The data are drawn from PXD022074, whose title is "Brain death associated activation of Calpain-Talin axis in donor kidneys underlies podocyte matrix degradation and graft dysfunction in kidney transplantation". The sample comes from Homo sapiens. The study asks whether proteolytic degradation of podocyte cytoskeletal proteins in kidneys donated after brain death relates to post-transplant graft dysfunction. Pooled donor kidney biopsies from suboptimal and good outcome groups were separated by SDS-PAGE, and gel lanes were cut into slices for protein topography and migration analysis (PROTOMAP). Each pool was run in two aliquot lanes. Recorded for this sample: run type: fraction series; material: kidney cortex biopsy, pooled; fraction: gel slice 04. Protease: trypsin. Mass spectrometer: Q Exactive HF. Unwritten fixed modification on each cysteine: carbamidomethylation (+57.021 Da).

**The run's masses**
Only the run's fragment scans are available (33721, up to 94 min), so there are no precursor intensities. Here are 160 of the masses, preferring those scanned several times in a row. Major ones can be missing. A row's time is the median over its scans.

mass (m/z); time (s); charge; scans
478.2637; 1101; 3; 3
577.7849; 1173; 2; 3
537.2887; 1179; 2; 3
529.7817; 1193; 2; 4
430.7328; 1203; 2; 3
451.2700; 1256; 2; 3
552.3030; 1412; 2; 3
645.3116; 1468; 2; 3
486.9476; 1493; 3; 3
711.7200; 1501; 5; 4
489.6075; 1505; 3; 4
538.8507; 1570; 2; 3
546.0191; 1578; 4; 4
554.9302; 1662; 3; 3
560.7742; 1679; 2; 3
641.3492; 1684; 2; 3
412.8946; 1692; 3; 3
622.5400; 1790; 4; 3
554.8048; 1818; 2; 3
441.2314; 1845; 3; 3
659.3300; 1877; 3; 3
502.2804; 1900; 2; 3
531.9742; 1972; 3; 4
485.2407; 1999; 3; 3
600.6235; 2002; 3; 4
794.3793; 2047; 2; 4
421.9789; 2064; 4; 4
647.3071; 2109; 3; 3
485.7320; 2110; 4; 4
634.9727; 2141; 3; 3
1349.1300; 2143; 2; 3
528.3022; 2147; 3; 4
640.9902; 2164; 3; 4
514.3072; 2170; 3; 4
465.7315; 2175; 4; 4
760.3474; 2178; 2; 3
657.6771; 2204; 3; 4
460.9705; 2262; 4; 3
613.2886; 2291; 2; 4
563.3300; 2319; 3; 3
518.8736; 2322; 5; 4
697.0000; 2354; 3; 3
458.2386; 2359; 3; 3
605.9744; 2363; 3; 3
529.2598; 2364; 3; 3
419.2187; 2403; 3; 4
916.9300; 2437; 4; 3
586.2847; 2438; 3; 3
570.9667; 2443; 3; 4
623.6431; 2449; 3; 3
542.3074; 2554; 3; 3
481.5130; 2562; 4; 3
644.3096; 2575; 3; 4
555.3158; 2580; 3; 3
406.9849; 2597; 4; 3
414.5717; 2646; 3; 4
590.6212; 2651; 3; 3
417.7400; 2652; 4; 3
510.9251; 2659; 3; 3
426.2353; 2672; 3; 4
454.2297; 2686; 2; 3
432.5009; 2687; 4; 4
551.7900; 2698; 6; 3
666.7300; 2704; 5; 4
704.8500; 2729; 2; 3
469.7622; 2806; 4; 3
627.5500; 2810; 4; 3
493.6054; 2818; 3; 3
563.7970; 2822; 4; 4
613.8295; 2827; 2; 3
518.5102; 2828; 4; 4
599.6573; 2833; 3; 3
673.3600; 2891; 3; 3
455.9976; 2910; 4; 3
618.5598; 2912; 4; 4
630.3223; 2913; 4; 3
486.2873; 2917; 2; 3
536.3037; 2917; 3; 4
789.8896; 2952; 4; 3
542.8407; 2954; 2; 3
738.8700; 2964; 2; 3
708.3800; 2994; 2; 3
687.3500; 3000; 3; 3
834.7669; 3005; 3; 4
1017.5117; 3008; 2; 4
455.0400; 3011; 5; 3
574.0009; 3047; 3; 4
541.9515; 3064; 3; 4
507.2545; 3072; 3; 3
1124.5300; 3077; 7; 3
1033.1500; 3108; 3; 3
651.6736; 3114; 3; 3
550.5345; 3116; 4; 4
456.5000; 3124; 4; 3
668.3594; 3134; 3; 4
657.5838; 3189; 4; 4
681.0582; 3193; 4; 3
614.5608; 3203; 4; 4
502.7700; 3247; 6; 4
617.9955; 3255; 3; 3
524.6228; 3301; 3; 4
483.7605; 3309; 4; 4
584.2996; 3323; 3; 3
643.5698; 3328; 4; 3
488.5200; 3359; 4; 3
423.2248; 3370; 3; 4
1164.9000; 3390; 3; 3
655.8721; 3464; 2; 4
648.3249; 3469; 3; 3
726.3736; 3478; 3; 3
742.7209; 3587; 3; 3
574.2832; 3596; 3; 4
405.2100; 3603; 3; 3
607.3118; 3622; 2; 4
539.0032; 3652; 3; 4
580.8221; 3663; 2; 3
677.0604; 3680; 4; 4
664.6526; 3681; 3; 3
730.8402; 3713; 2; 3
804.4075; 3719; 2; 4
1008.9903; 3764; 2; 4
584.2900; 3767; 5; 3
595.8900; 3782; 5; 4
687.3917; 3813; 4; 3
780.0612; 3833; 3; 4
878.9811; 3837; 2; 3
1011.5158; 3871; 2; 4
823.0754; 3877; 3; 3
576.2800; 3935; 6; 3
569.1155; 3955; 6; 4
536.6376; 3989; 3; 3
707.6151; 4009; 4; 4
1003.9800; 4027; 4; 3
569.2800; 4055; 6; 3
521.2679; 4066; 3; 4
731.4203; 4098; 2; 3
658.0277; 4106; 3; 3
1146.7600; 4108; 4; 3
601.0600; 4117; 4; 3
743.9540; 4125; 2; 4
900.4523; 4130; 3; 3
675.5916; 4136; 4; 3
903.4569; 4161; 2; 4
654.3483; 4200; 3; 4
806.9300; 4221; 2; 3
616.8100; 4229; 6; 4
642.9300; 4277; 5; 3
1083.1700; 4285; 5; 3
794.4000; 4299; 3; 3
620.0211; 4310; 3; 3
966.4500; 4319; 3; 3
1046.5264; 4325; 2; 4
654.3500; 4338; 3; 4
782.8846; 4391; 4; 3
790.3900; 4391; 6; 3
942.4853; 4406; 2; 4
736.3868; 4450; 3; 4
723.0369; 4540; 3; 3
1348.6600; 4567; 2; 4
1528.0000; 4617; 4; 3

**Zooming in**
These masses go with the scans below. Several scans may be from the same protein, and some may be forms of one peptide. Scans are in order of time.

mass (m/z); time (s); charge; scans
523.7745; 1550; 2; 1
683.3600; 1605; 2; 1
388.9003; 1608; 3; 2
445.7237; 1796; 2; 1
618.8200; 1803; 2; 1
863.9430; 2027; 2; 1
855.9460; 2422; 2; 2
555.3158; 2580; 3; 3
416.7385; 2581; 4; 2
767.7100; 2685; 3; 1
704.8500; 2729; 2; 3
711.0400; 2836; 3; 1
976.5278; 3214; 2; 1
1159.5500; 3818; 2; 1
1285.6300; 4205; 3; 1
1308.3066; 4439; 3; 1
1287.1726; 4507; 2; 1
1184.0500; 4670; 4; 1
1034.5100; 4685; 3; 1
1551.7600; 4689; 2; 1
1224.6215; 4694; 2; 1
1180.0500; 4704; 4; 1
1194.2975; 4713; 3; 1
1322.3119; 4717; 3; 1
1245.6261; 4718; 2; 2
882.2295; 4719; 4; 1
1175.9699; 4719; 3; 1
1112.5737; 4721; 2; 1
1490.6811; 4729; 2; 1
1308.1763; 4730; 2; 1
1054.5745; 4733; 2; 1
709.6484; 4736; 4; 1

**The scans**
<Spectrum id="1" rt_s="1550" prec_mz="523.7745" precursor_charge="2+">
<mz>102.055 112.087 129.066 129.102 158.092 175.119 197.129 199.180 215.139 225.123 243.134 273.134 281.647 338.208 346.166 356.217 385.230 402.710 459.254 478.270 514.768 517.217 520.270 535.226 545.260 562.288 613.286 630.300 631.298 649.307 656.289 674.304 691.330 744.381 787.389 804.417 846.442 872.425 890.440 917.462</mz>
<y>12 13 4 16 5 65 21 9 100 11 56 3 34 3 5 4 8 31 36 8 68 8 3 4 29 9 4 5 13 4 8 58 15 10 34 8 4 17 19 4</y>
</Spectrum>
Matched peaks:
a1: 102.06
imm(R-NH3): 112.09
y1-NH3: 158.09
y1: 175.12
a2: 215.14
b2-H2O: 225.12
b2: 243.13
y4-NH3++: 273.13
y4++: 281.65
b3-H2O: 338.21
y5++: 346.17
b3: 356.22
y3-NH3: 385.23
y6++: 402.71
y7++: 459.25
p-H2O++: 514.77
int ECAR: 517.22
y4-NH3: 545.26
y4: 562.29
y5-NH3: 674.30
y5: 691.33
y6-NH3: 787.39
y6: 804.42
b7: 872.43
Proposed peptide: ELIECARR (99%)
Source protein: Talin-1 (TLN1, Q9Y490)

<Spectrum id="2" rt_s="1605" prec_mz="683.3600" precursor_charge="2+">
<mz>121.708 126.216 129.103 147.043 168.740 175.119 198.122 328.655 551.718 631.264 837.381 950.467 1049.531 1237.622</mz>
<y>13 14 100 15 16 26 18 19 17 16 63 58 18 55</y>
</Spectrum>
Matched peaks:
y1: 175.12
b2-H2O: 198.12
y6: 837.38
y7: 950.47
y8: 1049.53
y10: 1237.62
Proposed peptide: KSTVLQQQYN(deam)R (45%) or KSTVLQ(deam)QQYNR (20%) or KSTVLQQQ(deam)YNR (15%) or KSTVLQQ(deam)QYNR (15%)
Source protein: Talin-1 (TLN1, Q9Y490)

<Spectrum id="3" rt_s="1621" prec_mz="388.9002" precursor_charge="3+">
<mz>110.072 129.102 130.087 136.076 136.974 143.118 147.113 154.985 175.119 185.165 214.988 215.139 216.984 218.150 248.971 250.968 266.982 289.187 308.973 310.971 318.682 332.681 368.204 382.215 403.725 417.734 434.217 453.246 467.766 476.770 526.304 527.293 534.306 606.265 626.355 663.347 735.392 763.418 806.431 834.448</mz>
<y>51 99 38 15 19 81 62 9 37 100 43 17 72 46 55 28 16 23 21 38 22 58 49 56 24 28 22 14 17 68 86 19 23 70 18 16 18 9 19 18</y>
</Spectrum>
Matched peaks:
imm(H): 110.07
y1-H2O: 129.10
y1-NH3: 130.09
y1: 147.11
a2: 185.17
y2: 218.15
y3: 289.19
y8-H2O++: 467.77
y8++: 476.77
y9++: 526.30
int QRLE: 527.29
Proposed peptide: LVQRLEHAAK (99%)
Source protein: Talin-1 (TLN1, Q9Y490)

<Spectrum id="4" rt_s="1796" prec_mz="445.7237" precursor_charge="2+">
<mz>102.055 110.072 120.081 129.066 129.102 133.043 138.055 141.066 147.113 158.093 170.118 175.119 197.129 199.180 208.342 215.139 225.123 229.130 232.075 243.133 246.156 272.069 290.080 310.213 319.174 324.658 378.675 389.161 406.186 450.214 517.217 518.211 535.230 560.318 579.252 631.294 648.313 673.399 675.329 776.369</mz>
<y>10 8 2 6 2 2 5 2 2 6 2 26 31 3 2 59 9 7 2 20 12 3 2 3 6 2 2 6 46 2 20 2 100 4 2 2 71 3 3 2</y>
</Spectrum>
Compared with scan 1, this peptide measures about 156.10 Da lighter. Recurring here: that scan's b2 and y1. Moved by the same mass, divided by the ion's charge: that scan's y4 to 406.19 (y3 here), y5 to 535.23 (y4 here), y6 to 648.31 (y5 here), y6++ to 324.66 (y5++ here).
Matched peaks:
a1: 102.06
imm(C(cam)): 133.04
y1-NH3: 158.09
y1: 175.12
a2: 215.14
b2-H2O: 225.12
y2-NH3: 229.13
int CA: 232.08
b2: 243.13
y2: 246.16
int EC-H2O: 272.07
int EC: 290.08
y5++: 324.66
y3-NH3: 389.16
y3: 406.19
y4-H2O: 517.22
y4: 535.23
y5: 648.31
Proposed peptide: ELIECAR (99%)
Source protein: Talin-1 (TLN1, Q9Y490) (or a close relative)

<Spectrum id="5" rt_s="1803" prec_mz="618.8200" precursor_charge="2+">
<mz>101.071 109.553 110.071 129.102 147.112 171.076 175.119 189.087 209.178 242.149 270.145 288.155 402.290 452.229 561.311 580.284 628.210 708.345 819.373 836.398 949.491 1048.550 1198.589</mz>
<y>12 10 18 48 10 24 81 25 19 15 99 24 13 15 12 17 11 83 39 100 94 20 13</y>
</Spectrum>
Matched peaks:
imm(Q): 101.07
b2-H2O: 171.08
y1: 175.12
b2: 189.09
int LQ: 242.15
b3-H2O: 270.15
b3: 288.16
y3: 452.23
y4: 580.28
y5: 708.35
y6-NH3: 819.37
y6: 836.40
y7: 949.49
y8: 1048.55
Proposed peptide: STVLQQQYNR (99%)
Source protein: Talin-1 (TLN1, Q9Y490)

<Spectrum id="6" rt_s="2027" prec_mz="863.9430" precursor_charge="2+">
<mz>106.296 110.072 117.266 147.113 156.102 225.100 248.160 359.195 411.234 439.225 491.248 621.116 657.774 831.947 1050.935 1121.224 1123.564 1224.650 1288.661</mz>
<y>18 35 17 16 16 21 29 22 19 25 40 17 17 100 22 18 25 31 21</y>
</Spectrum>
Matched peaks:
imm(H): 110.07
y1: 147.11
int SH: 225.10
y2: 248.16
y3-NH3: 359.20
a4: 411.23
b4: 439.23
y4: 491.25
p-CH4SO++: 831.95
b10: 1123.56
y11: 1288.66
Proposed peptide: TLSHPQQM(ox)ALLDQTK (90%)
Source protein: Talin-1 (TLN1, Q9Y490)

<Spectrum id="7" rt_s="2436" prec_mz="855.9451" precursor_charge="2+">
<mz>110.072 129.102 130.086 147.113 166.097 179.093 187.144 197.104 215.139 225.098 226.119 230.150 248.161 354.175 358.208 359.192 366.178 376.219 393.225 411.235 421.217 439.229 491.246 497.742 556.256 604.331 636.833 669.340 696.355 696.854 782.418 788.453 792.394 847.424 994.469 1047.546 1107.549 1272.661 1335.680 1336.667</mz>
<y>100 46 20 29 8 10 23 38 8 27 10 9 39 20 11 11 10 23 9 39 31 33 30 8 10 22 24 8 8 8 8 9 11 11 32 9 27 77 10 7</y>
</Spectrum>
Against scan 6, this peptide measures about 16.00 Da lighter. The peaks in common include that scan's b4, y1, y2 and y4. Shifted by that mass: scan 6's b10 to 1107.55, y11 to 1272.66.
Matched peaks:
imm(H): 110.07
y1-H2O: 129.10
y1-NH3: 130.09
y1: 147.11
a2: 187.14
int SH-CO: 197.10
b2: 215.14
int SH: 225.10
int PQ: 226.12
y2-H2O: 230.15
y2: 248.16
int PQQ: 354.18
y3-H2O: 358.21
y3-NH3: 359.19
y3: 376.22
a4: 411.24
b4-H2O: 421.22
b4: 439.23
y4: 491.25
b9++: 497.74
int PQQMA: 556.26
y5: 604.33
y11++: 636.83
int PQQMAL: 669.34
y12-H2O++: 696.36
y12-NH3++: 696.85
y7: 788.45
b7: 792.39
p-NH3++: 847.42
b9: 994.47
y9: 1047.55
b10: 1107.55
y11: 1272.66
b12: 1335.68
Proposed peptide: TLSHPQQMALLDQTK (99%)
Source protein: Talin-1 (TLN1, Q9Y490)

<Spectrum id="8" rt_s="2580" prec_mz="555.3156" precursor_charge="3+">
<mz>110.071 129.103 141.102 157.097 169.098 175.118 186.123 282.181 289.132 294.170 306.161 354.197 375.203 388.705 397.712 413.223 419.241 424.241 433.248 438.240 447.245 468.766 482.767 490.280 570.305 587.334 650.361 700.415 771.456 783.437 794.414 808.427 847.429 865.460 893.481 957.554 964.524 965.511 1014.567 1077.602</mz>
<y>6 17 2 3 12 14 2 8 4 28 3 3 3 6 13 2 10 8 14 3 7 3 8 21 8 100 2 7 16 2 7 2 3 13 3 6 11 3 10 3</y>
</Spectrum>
Matched peaks:
imm(H): 110.07
a2: 129.10
int PA-CO: 141.10
b2: 157.10
int PA: 169.10
y1: 175.12
int GK: 186.12
int ALP: 282.18
y2-NH3: 289.13
y5++: 294.17
y2: 306.16
b7++: 354.20
b8-H2O++: 388.71
b8++: 397.71
int PAIM: 413.22
y3: 419.24
b9-H2O++: 438.24
b9++: 447.25
b10++: 482.77
y4: 490.28
y5-NH3: 570.31
y5: 587.33
b6: 650.36
y6: 700.42
y7: 771.46
b8: 794.41
b9: 893.48
y9: 957.55
b10: 964.52
y10: 1014.57
b11: 1077.60
Proposed peptide: VGKVEHGSVALPAIMR (99%)
Source protein: Talin-1 (TLN1, Q9Y490)

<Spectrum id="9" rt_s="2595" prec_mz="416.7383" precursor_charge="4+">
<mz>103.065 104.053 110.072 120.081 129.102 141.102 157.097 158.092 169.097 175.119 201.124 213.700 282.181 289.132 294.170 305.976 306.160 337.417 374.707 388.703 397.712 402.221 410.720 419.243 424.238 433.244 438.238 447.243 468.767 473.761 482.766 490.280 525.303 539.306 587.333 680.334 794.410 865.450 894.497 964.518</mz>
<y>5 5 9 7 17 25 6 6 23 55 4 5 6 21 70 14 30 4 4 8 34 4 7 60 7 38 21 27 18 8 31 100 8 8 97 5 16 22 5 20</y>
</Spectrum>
The same neutral mass as scan 8, in a different charge state and at about the same time. The peaks in common include that scan's b10, b10++, y1, y2, y3, y4, y5 and y5++.
Matched peaks:
imm(M): 104.05
imm(H): 110.07
a2: 129.10
int PA-CO: 141.10
b2: 157.10
y1-NH3: 158.09
int PA: 169.10
y1: 175.12
int ALP: 282.18
y2-NH3: 289.13
y5++: 294.17
y2: 306.16
b8-H2O++: 388.70
b8++: 397.71
y3: 419.24
b9-H2O++: 438.24
b9++: 447.24
b10-H2O++: 473.76
b10++: 482.77
y4: 490.28
b11++: 539.31
y5: 587.33
b8: 794.41
b10: 964.52
Proposed peptide: VGKVEHGSVALPAIMR (99%)
Source protein: Talin-1 (TLN1, Q9Y490)

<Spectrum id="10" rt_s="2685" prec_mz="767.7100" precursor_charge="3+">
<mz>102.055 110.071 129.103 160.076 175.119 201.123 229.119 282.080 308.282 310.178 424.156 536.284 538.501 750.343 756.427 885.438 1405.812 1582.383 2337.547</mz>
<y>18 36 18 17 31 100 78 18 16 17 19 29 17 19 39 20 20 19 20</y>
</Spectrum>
Matched peaks: none made
Proposed peptide: no reliable match

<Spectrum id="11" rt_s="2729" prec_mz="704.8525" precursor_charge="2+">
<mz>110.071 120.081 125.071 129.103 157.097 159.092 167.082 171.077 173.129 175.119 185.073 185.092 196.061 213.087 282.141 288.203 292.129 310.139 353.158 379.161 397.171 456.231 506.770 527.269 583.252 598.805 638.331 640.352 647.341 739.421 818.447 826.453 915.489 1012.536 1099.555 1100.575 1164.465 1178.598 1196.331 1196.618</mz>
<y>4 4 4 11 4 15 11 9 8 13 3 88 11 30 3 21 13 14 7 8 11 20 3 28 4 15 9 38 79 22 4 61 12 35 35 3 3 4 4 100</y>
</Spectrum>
Matched peaks:
imm(H): 110.07
imm(W): 159.09
y1: 175.12
a2: 185.09
b2: 213.09
b3-H2O: 292.13
b3: 310.14
int AGHS: 353.16
b4-H2O: 379.16
b4: 397.17
y4: 456.23
y9++: 506.77
y5: 527.27
b5: 583.25
y12-H2O++: 638.33
y6: 640.35
y12++: 647.34
y7: 739.42
y8: 826.45
y9: 1012.54
y10: 1099.56
y11-H2O: 1178.60
y11: 1196.62
Proposed peptide: DPPSWSVLAGHSR (99%)
Source protein: Talin-1 (TLN1, Q9Y490)

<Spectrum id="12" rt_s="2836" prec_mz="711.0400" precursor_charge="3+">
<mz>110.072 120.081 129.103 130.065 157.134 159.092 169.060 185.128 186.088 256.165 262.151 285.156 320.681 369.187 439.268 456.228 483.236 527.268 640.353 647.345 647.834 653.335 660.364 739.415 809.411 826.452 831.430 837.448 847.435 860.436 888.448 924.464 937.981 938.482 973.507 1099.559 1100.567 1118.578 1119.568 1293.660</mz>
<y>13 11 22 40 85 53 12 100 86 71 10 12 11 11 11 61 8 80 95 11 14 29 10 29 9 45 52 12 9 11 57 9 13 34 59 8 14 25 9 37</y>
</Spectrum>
Matched peaks:
imm(H): 110.07
a2: 157.13
imm(W): 159.09
b2: 185.13
b3: 256.17
y2: 262.15
int AVN: 285.16
y6++: 320.68
int PRD: 369.19
y4: 456.23
y5: 527.27
y6: 640.35
y12++: 647.35
y7: 739.42
y8-NH3: 809.41
y8: 826.45
y15++: 831.43
b8: 837.45
y16++: 888.45
y17++: 937.98
y17++ M+1: 938.48
y18++: 973.51
y10: 1099.56
b11-H2O: 1100.57
b11: 1118.58
y12: 1293.66
Proposed peptide: ALAVNPRDPPSWSVLAGHSR via the M+1 peak (90%)
Source protein: Talin-1 (TLN1, Q9Y490)

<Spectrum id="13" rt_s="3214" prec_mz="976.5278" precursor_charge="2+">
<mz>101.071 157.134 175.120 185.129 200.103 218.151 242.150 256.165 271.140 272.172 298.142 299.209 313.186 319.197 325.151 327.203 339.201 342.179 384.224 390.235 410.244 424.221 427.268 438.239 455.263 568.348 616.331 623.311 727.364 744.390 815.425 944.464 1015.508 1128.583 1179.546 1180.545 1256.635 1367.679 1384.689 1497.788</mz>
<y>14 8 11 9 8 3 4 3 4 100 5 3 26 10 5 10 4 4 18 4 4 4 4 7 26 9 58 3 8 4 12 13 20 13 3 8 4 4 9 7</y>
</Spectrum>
Matched peaks:
imm(Q): 101.07
a2: 157.13
b2: 185.13
int QA: 200.10
y2: 218.15
int LQ: 242.15
int AAI: 256.17
int QAA: 271.14
int PEA: 298.14
b3: 313.19
y3: 319.20
b4: 384.22
y4: 390.24
a5: 427.27
b5-NH3: 438.24
b5: 455.26
b6: 568.35
y6: 616.33
y7-NH3: 727.36
y7: 744.39
y8: 815.43
y9: 944.46
y10: 1015.51
y11: 1128.58
y12: 1256.64
y13-NH3: 1367.68
y13: 1384.69
y14: 1497.79
Proposed peptide: ALQAAIQQLAEAQPEATAK (99%)
Source protein: Stalled ribosome sensor GCN1 (GCN1, Q92616)

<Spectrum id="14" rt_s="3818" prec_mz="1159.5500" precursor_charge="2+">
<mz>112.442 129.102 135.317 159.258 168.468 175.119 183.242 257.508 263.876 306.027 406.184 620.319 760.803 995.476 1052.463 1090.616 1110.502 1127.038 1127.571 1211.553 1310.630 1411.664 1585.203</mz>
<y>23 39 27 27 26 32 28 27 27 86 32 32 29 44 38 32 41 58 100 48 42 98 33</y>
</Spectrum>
Matched peaks:
y1: 175.12
y3: 406.18
y5: 620.32
y8: 995.48
y9: 1110.50
p-CH4SO++: 1127.04
y10: 1211.55
y11: 1310.63
y12: 1411.66
Proposed peptide: TIM(ox)VDDSKTVTDMLMTICAR via the M+1 peak (90%)
Source protein: Talin-1 (TLN1, Q9Y490)

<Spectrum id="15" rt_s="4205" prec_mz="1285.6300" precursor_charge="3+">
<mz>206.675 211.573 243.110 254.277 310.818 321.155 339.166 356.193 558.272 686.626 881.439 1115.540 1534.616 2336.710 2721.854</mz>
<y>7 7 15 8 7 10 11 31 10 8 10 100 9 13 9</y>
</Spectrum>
Matched peaks:
b2: 243.11
b3-NH3: 339.17
b3: 356.19
y9++: 558.27
y7: 881.44
y9: 1115.54
Proposed peptide: QNLLQAAGNVGQASGELLQQIGESDTDPHFQICASR via the M+2 peak (50%) or QNLLQAAGN(deam)VGQASGELLQQIGESDTDPHFQICASR via the M+1 peak (5%)
Source protein: a variant or close relative of Talin-1 (TLN1, Q9Y490), if the peptide is right

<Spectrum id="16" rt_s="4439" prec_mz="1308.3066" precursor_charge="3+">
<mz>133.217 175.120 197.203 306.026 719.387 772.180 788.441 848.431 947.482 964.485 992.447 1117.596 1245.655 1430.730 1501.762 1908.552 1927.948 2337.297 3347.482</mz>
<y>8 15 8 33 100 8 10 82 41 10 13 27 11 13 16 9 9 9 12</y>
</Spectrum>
Matched peaks:
y1: 175.12
y6: 719.39
y7: 848.43
y8: 947.48
y18++: 964.49
b10: 992.45
y10: 1117.60
y11: 1245.66
y13: 1430.73
y14: 1501.76
y18: 1927.95
Proposed peptide: ALCGFTEAAAQAAYLVGVSDPNSQAGQQGLVEPTQFAR (90%)
Source protein: Talin-1 (TLN1, Q9Y490)

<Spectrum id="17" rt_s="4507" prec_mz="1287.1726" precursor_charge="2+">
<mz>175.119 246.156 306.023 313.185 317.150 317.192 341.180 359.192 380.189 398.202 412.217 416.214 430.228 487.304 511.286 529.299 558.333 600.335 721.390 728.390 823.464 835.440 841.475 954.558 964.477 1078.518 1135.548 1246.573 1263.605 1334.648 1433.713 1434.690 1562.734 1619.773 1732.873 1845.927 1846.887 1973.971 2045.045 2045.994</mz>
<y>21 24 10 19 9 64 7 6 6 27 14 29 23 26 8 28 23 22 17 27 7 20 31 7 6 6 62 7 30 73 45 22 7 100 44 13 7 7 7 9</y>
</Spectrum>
Matched peaks:
y1: 175.12
y2: 246.16
int IAQ: 313.19
y3: 317.19
int SSAI: 359.19
b5-H2O: 398.20
b5: 416.21
y5: 487.30
b6-H2O: 511.29
b6: 529.30
y6: 558.33
b7: 600.34
y7: 721.39
b8: 728.39
b9-H2O: 823.46
y8: 835.44
b9: 841.48
b10: 954.56
y9: 964.48
y10: 1078.52
y11: 1135.55
y12-NH3: 1246.57
y12: 1263.61
y13: 1334.65
y14: 1433.71
y15: 1562.73
y16: 1619.77
y17: 1732.87
y18: 1845.93
y19: 1973.97
y20: 2045.05
Proposed peptide: AVSSAIAQLLGEVAQGNENYAGIAAR (99%)
Source protein: Talin-1 (TLN1, Q9Y490)

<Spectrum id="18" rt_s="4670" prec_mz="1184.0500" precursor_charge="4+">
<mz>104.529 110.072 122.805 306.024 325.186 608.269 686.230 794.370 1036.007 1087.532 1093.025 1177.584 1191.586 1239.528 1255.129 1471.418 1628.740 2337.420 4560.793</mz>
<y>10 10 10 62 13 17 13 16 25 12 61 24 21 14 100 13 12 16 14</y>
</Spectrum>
Matched peaks:
int PVQ: 325.19
y5: 608.27
y7: 794.37
b17++: 1036.01
b18++: 1093.03
y11: 1239.53
b21++: 1255.13
Proposed peptide: ECDNALRELETVRELLENPVQPINDM(ox)SYFGCLDSVMENSK via the M+2 peak (35%) or ECDNALRELETVRELLENPVQP(ox)INDMSYFGCLDSVMENSK via the M+2 peak (10%) or ECDNALRELETVRELLENPVQPIN(deam)DM(ox)SYFGCLDSVMENSK via the M+1 peak (10%)
Source protein: Talin-1 (TLN1, Q9Y490), if the peptide is right

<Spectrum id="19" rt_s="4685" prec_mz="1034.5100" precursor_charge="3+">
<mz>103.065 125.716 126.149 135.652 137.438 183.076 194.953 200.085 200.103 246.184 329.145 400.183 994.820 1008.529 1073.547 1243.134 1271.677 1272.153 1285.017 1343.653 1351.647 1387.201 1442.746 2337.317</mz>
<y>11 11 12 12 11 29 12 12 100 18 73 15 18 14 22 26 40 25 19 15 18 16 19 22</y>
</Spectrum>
Matched peaks:
b2-NH3: 183.08
b2: 200.10
y2: 246.18
b3: 329.15
b4: 400.18
y19++: 1073.55
y22++: 1243.13
y23++: 1271.68
y24++: 1351.65
y25++: 1387.20
Proposed peptide: AQEACGPLEMDSALSVVQNLEKDLQEVK (90%)
Source protein: Talin-1 (TLN1, Q9Y490)

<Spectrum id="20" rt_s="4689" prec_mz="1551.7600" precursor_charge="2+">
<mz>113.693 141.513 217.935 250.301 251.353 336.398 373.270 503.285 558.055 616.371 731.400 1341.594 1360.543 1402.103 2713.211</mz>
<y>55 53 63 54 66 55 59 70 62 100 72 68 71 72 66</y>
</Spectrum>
Matched peaks:
y4: 503.29
y5: 616.37
y6: 731.40
b13: 1360.54
Proposed peptide: AQEACGPLEMDSALSVVQNLEKDLQEVK via the M+1 peak (50%) or AQEACGPLEMDSALSVVQN(deam)LEKDLQEVK (5%)
Source protein: Talin-1 (TLN1, Q9Y490), if the peptide is right

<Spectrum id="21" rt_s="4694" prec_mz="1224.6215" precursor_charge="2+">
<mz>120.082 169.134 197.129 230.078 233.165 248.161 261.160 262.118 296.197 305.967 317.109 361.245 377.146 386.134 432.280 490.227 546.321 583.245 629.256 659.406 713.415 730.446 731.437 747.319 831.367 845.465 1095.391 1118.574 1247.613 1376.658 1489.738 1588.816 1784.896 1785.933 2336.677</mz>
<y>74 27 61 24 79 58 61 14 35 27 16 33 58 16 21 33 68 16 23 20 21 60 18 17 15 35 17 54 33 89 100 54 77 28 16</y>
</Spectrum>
Matched peaks:
imm(F): 120.08
int PV-CO: 169.13
int PV: 197.13
int ND: 230.08
a2: 233.17
y2: 248.16
b2: 261.16
int FN: 262.12
int PVV: 296.20
int NDS: 317.11
y3: 361.25
int FND: 377.15
y4: 432.28
b4: 490.23
y5: 546.32
y6: 659.41
y7-NH3: 713.42
y7: 730.45
y8: 845.47
y10: 1118.57
y11: 1247.61
y12: 1376.66
y13: 1489.74
y14: 1588.82
Proposed peptide: LFNDSSPVVLEESWDALNAITK (99%)
Source protein: Stalled ribosome sensor GCN1 (GCN1, Q92616)

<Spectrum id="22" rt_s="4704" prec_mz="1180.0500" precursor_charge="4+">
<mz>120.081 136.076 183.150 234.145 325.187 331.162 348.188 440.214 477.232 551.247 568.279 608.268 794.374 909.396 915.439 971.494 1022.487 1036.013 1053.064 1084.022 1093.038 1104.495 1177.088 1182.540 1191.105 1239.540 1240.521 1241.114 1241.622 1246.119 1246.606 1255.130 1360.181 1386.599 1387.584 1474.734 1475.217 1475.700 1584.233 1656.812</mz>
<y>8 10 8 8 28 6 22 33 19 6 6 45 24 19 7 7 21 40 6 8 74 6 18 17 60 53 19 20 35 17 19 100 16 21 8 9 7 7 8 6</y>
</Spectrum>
Matched peaks:
imm(F): 120.08
imm(Y): 136.08
y2: 234.15
int PVQ: 325.19
y3-NH3: 331.16
y3: 348.19
int ENPV: 440.21
y4: 477.23
b9++: 551.25
y5: 608.27
y7: 794.37
y8: 909.40
b16++: 971.49
y9: 1022.49
b17++: 1036.01
b18-H2O++: 1084.02
b18++: 1093.04
b20++: 1191.11
y11: 1239.54
b21-H2O++: 1246.12
b21-NH3++: 1246.61
b21++: 1255.13
b23++: 1360.18
y12: 1386.60
b25++: 1474.73
b28-NH3++: 1656.81
Proposed peptide: ECDNALRELETVRELLENPVQPINDMSYFGCLDSVMENSK via the M+2 peak (65%) or ECDNALRELETVRELLENPVQPIN(deam)DMSYFGCLDSVMENSK via the M+1 peak (25%)
Source protein: Talin-1 (TLN1, Q9Y490)

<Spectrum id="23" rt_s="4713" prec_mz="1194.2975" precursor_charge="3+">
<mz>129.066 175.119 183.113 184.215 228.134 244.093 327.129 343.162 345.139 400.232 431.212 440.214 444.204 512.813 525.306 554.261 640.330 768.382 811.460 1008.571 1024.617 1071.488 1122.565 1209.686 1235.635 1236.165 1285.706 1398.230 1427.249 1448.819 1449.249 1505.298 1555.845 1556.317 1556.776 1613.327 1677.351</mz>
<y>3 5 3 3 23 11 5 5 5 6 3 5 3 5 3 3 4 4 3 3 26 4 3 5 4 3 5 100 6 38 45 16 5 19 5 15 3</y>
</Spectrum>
Matched peaks:
b2: 129.07
y1: 175.12
b3: 228.13
int QD: 244.09
int QDT-H2O: 327.13
int VQD: 343.16
int QDT: 345.14
int DTLT: 431.21
int VQDT: 444.20
y10++: 512.81
b6-H2O: 554.26
b8-H2O: 768.38
y10: 1024.62
y21++: 1122.57
y12: 1209.69
y26++: 1398.23
y28++: 1505.30
y29++: 1555.85
y30++: 1613.33
y31++: 1677.35
Proposed peptide: GAVQDTLTPEVLLSAMREELSMGQPPASLGTLLR (90%)
Source protein: Solute carrier family 22 member 12 (SLC22A12, Q96S37)

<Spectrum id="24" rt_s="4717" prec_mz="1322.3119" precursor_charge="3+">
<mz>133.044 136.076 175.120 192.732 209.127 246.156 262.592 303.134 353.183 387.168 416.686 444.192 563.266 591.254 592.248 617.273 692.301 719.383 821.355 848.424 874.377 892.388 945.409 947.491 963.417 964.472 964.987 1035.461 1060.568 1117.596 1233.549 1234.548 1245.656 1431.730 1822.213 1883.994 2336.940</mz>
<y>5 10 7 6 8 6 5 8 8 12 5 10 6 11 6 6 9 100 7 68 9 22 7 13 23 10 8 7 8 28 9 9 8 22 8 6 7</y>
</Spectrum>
Matched peaks:
imm(C(cam)): 133.04
imm(Y): 136.08
y1: 175.12
b2-H2O: 209.13
y2: 246.16
b3: 387.17
b4: 444.19
a5: 563.27
b5: 591.25
b6: 692.30
y6: 719.38
b7: 821.36
y7: 848.42
b8-H2O: 874.38
b8: 892.39
b9-H2O: 945.41
y8: 947.49
b9: 963.42
y18++: 964.47
y9: 1060.57
y10: 1117.60
b12: 1233.55
b12 M+1: 1234.55
y11: 1245.66
Proposed peptide: (ac)-ALCGFTEAAAQAAYLVGVSDPNSQAGQQGLVEPTQFAR (40%)
Source protein: Talin-1 (TLN1, Q9Y490), if the peptide is right

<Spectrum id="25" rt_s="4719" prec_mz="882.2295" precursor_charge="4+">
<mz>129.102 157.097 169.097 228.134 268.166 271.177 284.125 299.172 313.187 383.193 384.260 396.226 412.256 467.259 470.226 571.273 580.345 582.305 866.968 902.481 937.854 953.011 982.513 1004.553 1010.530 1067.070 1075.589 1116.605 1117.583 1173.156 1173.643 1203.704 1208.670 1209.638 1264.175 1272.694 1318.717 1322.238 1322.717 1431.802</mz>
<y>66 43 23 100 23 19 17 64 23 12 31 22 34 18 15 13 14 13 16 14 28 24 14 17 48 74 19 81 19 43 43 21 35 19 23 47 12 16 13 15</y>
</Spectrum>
Matched peaks:
a2: 129.10
b2: 157.10
int PA: 169.10
b3: 228.13
int PAV: 268.17
a4: 271.18
int DPA: 284.13
b4: 299.17
int QAI: 313.19
int DPAV: 383.19
a5: 384.26
int PAVQ: 396.23
b5: 412.26
int PAVQA: 467.26
int PAVQAI: 580.35
y16++: 866.97
y17++: 902.48
y27+++: 937.85
y18++: 953.01
b11: 982.51
y9: 1004.55
y19++: 1010.53
y20++: 1067.07
y10: 1075.59
y21++: 1116.61
y22++: 1173.16
y11: 1203.70
y23++: 1208.67
y24-NH3++: 1264.18
y24++: 1272.69
y12: 1318.72
y25++: 1322.24
y13: 1431.80
Proposed peptide: GVAALTSDPAVQAIVLDTASDVLDKASSLIEEAKK (99%)
Source protein: Talin-1 (TLN1, Q9Y490)

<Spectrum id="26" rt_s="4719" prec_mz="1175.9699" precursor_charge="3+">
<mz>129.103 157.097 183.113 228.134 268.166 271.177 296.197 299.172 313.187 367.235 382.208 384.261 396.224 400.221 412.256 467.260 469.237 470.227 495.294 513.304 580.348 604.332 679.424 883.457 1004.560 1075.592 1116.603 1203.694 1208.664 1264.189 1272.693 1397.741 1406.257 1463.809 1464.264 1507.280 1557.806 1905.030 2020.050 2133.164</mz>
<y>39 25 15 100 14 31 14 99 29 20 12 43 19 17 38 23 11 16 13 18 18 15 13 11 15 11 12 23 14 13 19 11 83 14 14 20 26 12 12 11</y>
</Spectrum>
Same neutral mass as scan 25, in a different charge state and at about the same time. Recurring here: that scan's b4, b5, y9, y10, y11, y21++, y23++ and y24++.
Matched peaks:
a2: 129.10
b2: 157.10
b3: 228.13
int PAV: 268.17
a4: 271.18
b4: 299.17
int QAI: 313.19
a5: 384.26
int PAVQ: 396.22
b5: 412.26
int PAVQA: 467.26
b6-H2O: 495.29
b6: 513.30
int PAVQAI: 580.35
y5: 604.33
b10: 883.46
y9: 1004.56
y10: 1075.59
y21++: 1116.60
y11: 1203.69
y23++: 1208.66
y24-NH3++: 1264.19
y24++: 1272.69
y27++: 1406.26
y18: 1905.03
y19: 2020.05
Proposed peptide: GVAALTSDPAVQAIVLDTASDVLDKASSLIEEAKK (99%)
Source protein: Talin-1 (TLN1, Q9Y490)

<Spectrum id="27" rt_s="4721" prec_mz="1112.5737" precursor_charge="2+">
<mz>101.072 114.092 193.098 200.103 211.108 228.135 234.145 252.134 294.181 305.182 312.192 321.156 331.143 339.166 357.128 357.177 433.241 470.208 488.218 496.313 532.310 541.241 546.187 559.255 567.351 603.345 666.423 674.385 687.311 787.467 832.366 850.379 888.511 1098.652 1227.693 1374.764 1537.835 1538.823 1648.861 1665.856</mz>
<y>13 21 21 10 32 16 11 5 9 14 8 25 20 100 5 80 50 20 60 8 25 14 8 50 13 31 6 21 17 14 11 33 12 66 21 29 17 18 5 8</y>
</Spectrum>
Matched peaks:
imm(Q): 101.07
a1: 114.09
int AQ: 200.10
b2-H2O: 211.11
int AVG: 228.14
y2: 234.15
int PLT-H2O: 294.18
y3: 305.18
int PLT: 312.19
int QMA: 331.14
b3-H2O: 339.17
b3: 357.18
y5: 433.24
b4-H2O: 470.21
b4: 488.22
int PLTLA: 496.31
y6: 532.31
b5-H2O: 541.24
b5: 559.26
int PLTLAA: 567.35
y7: 603.35
y8: 674.39
b6: 687.31
y9: 787.47
b7-H2O: 832.37
b7: 850.38
y10: 888.51
y12: 1098.65
y13: 1227.69
y14: 1374.76
y15: 1537.84
y16-NH3: 1648.86
Proposed peptide: (ac)-VSQMAQYFEPLTLAAVGAASK (90%)
Source protein: Talin-1 (TLN1, Q9Y490)

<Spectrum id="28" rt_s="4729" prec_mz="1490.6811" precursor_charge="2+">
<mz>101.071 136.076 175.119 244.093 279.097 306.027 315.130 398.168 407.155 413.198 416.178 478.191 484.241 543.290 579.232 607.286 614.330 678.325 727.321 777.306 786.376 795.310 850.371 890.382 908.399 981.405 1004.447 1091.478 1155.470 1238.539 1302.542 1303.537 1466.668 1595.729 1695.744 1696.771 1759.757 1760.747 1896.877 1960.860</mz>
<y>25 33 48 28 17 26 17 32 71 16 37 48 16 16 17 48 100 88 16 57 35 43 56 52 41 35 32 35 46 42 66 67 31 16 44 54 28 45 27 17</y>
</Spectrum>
Matched peaks:
imm(Q): 101.07
imm(Y): 136.08
y1: 175.12
int DQ: 244.09
b2: 279.10
int DQA: 315.13
b3: 407.16
int DQAT: 416.18
b4: 478.19
y5-CH4SO: 543.29
b5: 579.23
y5: 607.29
y6: 678.33
b7-H2O: 777.31
y8-CH4SO: 786.38
b7: 795.31
y8: 850.37
b8-H2O: 890.38
b8: 908.40
y9: 981.41
b9-NH3: 1004.45
y11-CH4SO: 1091.48
y11: 1155.47
y12-CH4SO: 1238.54
y12: 1302.54
y12 M+1: 1303.54
y16: 1759.76
y16 M+1: 1760.75
Proposed peptide: YDQATDTILTVTENIFSSMGDAGEM(ox)VR (99%)
Source protein: Talin-1 (TLN1, Q9Y490)

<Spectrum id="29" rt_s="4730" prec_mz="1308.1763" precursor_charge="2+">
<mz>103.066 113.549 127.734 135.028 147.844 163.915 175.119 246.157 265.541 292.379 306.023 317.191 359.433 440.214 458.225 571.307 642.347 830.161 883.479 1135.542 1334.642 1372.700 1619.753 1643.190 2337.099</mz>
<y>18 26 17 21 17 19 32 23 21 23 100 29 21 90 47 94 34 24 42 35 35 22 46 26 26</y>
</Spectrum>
Matched peaks:
y1: 175.12
y2: 246.16
y3: 317.19
b5-H2O: 440.21
b5: 458.23
b6: 571.31
b7: 642.35
b9: 883.48
y11: 1135.54
y13: 1334.64
y16: 1619.75
Proposed peptide: (ac)-AVSSAIAQLLGEVAQGNENYAGIAAR (40%)
Source protein: Talin-1 (TLN1, Q9Y490), if the peptide is right

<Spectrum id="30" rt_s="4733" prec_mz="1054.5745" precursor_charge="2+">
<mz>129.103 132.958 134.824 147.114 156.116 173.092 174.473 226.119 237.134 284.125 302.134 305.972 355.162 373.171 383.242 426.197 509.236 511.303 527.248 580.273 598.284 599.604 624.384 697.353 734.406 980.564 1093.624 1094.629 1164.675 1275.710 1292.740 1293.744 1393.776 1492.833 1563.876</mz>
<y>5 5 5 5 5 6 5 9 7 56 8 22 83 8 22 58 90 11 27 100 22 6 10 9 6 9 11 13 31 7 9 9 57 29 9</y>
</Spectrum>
Matched peaks:
y1-H2O: 129.10
y1: 147.11
b9: 980.56
b11: 1164.68
b12-H2O: 1275.71
b12: 1293.74
b14: 1492.83
Proposed peptide: RALQAAIQQLAEAQPEATAK (75%)
Source protein: Stalled ribosome sensor GCN1 (GCN1, Q92616), if the peptide is right

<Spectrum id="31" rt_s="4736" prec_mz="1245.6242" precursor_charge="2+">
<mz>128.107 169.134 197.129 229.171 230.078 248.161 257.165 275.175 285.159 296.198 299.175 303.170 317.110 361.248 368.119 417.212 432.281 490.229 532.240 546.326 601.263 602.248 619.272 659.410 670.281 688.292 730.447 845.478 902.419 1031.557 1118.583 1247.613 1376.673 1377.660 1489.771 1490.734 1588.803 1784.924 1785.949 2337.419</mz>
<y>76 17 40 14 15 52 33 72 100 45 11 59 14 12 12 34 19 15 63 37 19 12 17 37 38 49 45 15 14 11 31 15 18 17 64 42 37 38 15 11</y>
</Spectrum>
Relative to scan 21, this peptide measures about 42.01 Da heavier. The peaks in common include that scan's y5, y6, y7, y8, y10, y11, y12 and y14. Moved by the same mass: scan 21's b2 to 303.17, b4 to 532.24.
Matched peaks:
a1: 128.11
int PV-CO: 169.13
int PV: 197.13
int ND: 230.08
y2: 248.16
a2: 275.18
b2-H2O: 285.16
int PVV: 296.20
b2: 303.17
int NDS: 317.11
y3: 361.25
b3: 417.21
y4: 432.28
b4: 532.24
y5: 546.33
b5-H2O: 601.26
b5-NH3: 602.25
b5: 619.27
y6: 659.41
b6-H2O: 688.29
y7: 730.45
y8: 845.48
b8: 902.42
y9: 1031.56
y10: 1118.58
y11: 1247.61
y12: 1376.67
y13: 1489.77
y14: 1588.80
y16: 1784.92
Proposed peptide: (ac)-LFNDSSPVVLEESWDALNAITK (90%)
Source protein: Stalled ribosome sensor GCN1 (GCN1, Q92616)

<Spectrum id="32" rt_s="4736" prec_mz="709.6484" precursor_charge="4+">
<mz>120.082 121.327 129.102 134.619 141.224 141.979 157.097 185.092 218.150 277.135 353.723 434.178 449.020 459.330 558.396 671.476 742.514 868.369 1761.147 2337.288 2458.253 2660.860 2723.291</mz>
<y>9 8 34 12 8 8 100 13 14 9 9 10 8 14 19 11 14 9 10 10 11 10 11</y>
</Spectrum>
Matched peaks:
y1-H2O: 129.10
a2: 157.10
b2: 185.09
y2: 218.15
y4: 459.33
y5: 558.40
y6: 671.48
y7: 742.51
b9: 868.37
Proposed peptide: SPPDSPTDALMQLAKAVASAAAALVLKAK (90%)
Source protein: a variant or close relative of Talin-1 (TLN1, Q9Y490)

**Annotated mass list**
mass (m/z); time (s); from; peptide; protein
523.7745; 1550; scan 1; ELIECARR; TLN1
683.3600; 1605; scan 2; KSTVLQQQYN(deam)R (site uncertain); TLN1
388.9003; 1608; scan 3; LVQRLEHAAK; TLN1
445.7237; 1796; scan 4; ELIECAR; TLN1 (or a close relative)
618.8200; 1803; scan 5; STVLQQQYNR; TLN1
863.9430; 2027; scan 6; TLSHPQQM(ox)ALLDQTK; TLN1
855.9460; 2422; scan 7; TLSHPQQMALLDQTK; TLN1
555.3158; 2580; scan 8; VGKVEHGSVALPAIMR; TLN1
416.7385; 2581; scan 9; VGKVEHGSVALPAIMR; TLN1
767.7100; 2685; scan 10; unassigned; -
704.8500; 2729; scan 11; DPPSWSVLAGHSR; TLN1
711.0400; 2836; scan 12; ALAVNPRDPPSWSVLAGHSR via the M+1 peak; TLN1
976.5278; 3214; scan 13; ALQAAIQQLAEAQPEATAK; GCN1
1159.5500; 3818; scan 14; TIM(ox)VDDSKTVTDMLMTICAR via the M+1 peak; TLN1
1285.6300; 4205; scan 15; QNLLQAAGNVGQASGELLQQIGESDTDPHFQICASR via the M+2 peak (only a guess); a variant or close relative of TLN1, if the peptide is right
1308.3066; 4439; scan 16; ALCGFTEAAAQAAYLVGVSDPNSQAGQQGLVEPTQFAR; TLN1
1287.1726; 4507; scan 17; AVSSAIAQLLGEVAQGNENYAGIAAR; TLN1
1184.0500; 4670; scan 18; ECDNALRELETVRELLENPVQPINDM(ox)SYFGCLDSVMENSK via the M+2 peak (only a guess); TLN1, if the peptide is right
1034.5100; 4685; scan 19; AQEACGPLEMDSALSVVQNLEKDLQEVK; TLN1
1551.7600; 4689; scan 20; AQEACGPLEMDSALSVVQNLEKDLQEVK via the M+1 peak (only a guess); TLN1, if the peptide is right
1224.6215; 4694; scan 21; LFNDSSPVVLEESWDALNAITK; GCN1
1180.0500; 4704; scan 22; ECDNALRELETVRELLENPVQPINDMSYFGCLDSVMENSK via the M+2 peak (uncertain); TLN1
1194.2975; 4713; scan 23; GAVQDTLTPEVLLSAMREELSMGQPPASLGTLLR; SLC22A12
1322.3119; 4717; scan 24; (ac)-ALCGFTEAAAQAAYLVGVSDPNSQAGQQGLVEPTQFAR (only a guess); TLN1, if the peptide is right
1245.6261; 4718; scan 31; (ac)-LFNDSSPVVLEESWDALNAITK; GCN1
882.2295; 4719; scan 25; GVAALTSDPAVQAIVLDTASDVLDKASSLIEEAKK; TLN1
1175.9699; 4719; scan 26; GVAALTSDPAVQAIVLDTASDVLDKASSLIEEAKK; TLN1
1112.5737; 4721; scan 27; (ac)-VSQMAQYFEPLTLAAVGAASK; TLN1
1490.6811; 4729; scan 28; YDQATDTILTVTENIFSSMGDAGEM(ox)VR; TLN1
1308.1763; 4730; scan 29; (ac)-AVSSAIAQLLGEVAQGNENYAGIAAR (only a guess); TLN1, if the peptide is right
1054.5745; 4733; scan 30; RALQAAIQQLAEAQPEATAK (uncertain); GCN1, if the peptide is right
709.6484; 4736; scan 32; SPPDSPTDALMQLAKAVASAAAALVLKAK; a variant or close relative of TLN1

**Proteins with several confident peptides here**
- Scans 1, 2, 3, 4, 5, 6, 7, 8, 9, 11, 12, 14, 16, 17, 19, 22, 25, 26, 27, 28 and 32: 18 peptides of Talin-1 (TLN1, Q9Y490) or of its close relatives. Scans 15, 18, 20, 24 and 29 may belong here too.
- Scans 13, 21 and 31: 2 peptides of Stalled ribosome sensor GCN1 (GCN1, Q92616). These scans cover residues 69-87 and 2200-2221 of its 2671 residues. Scan 30 may belong here too.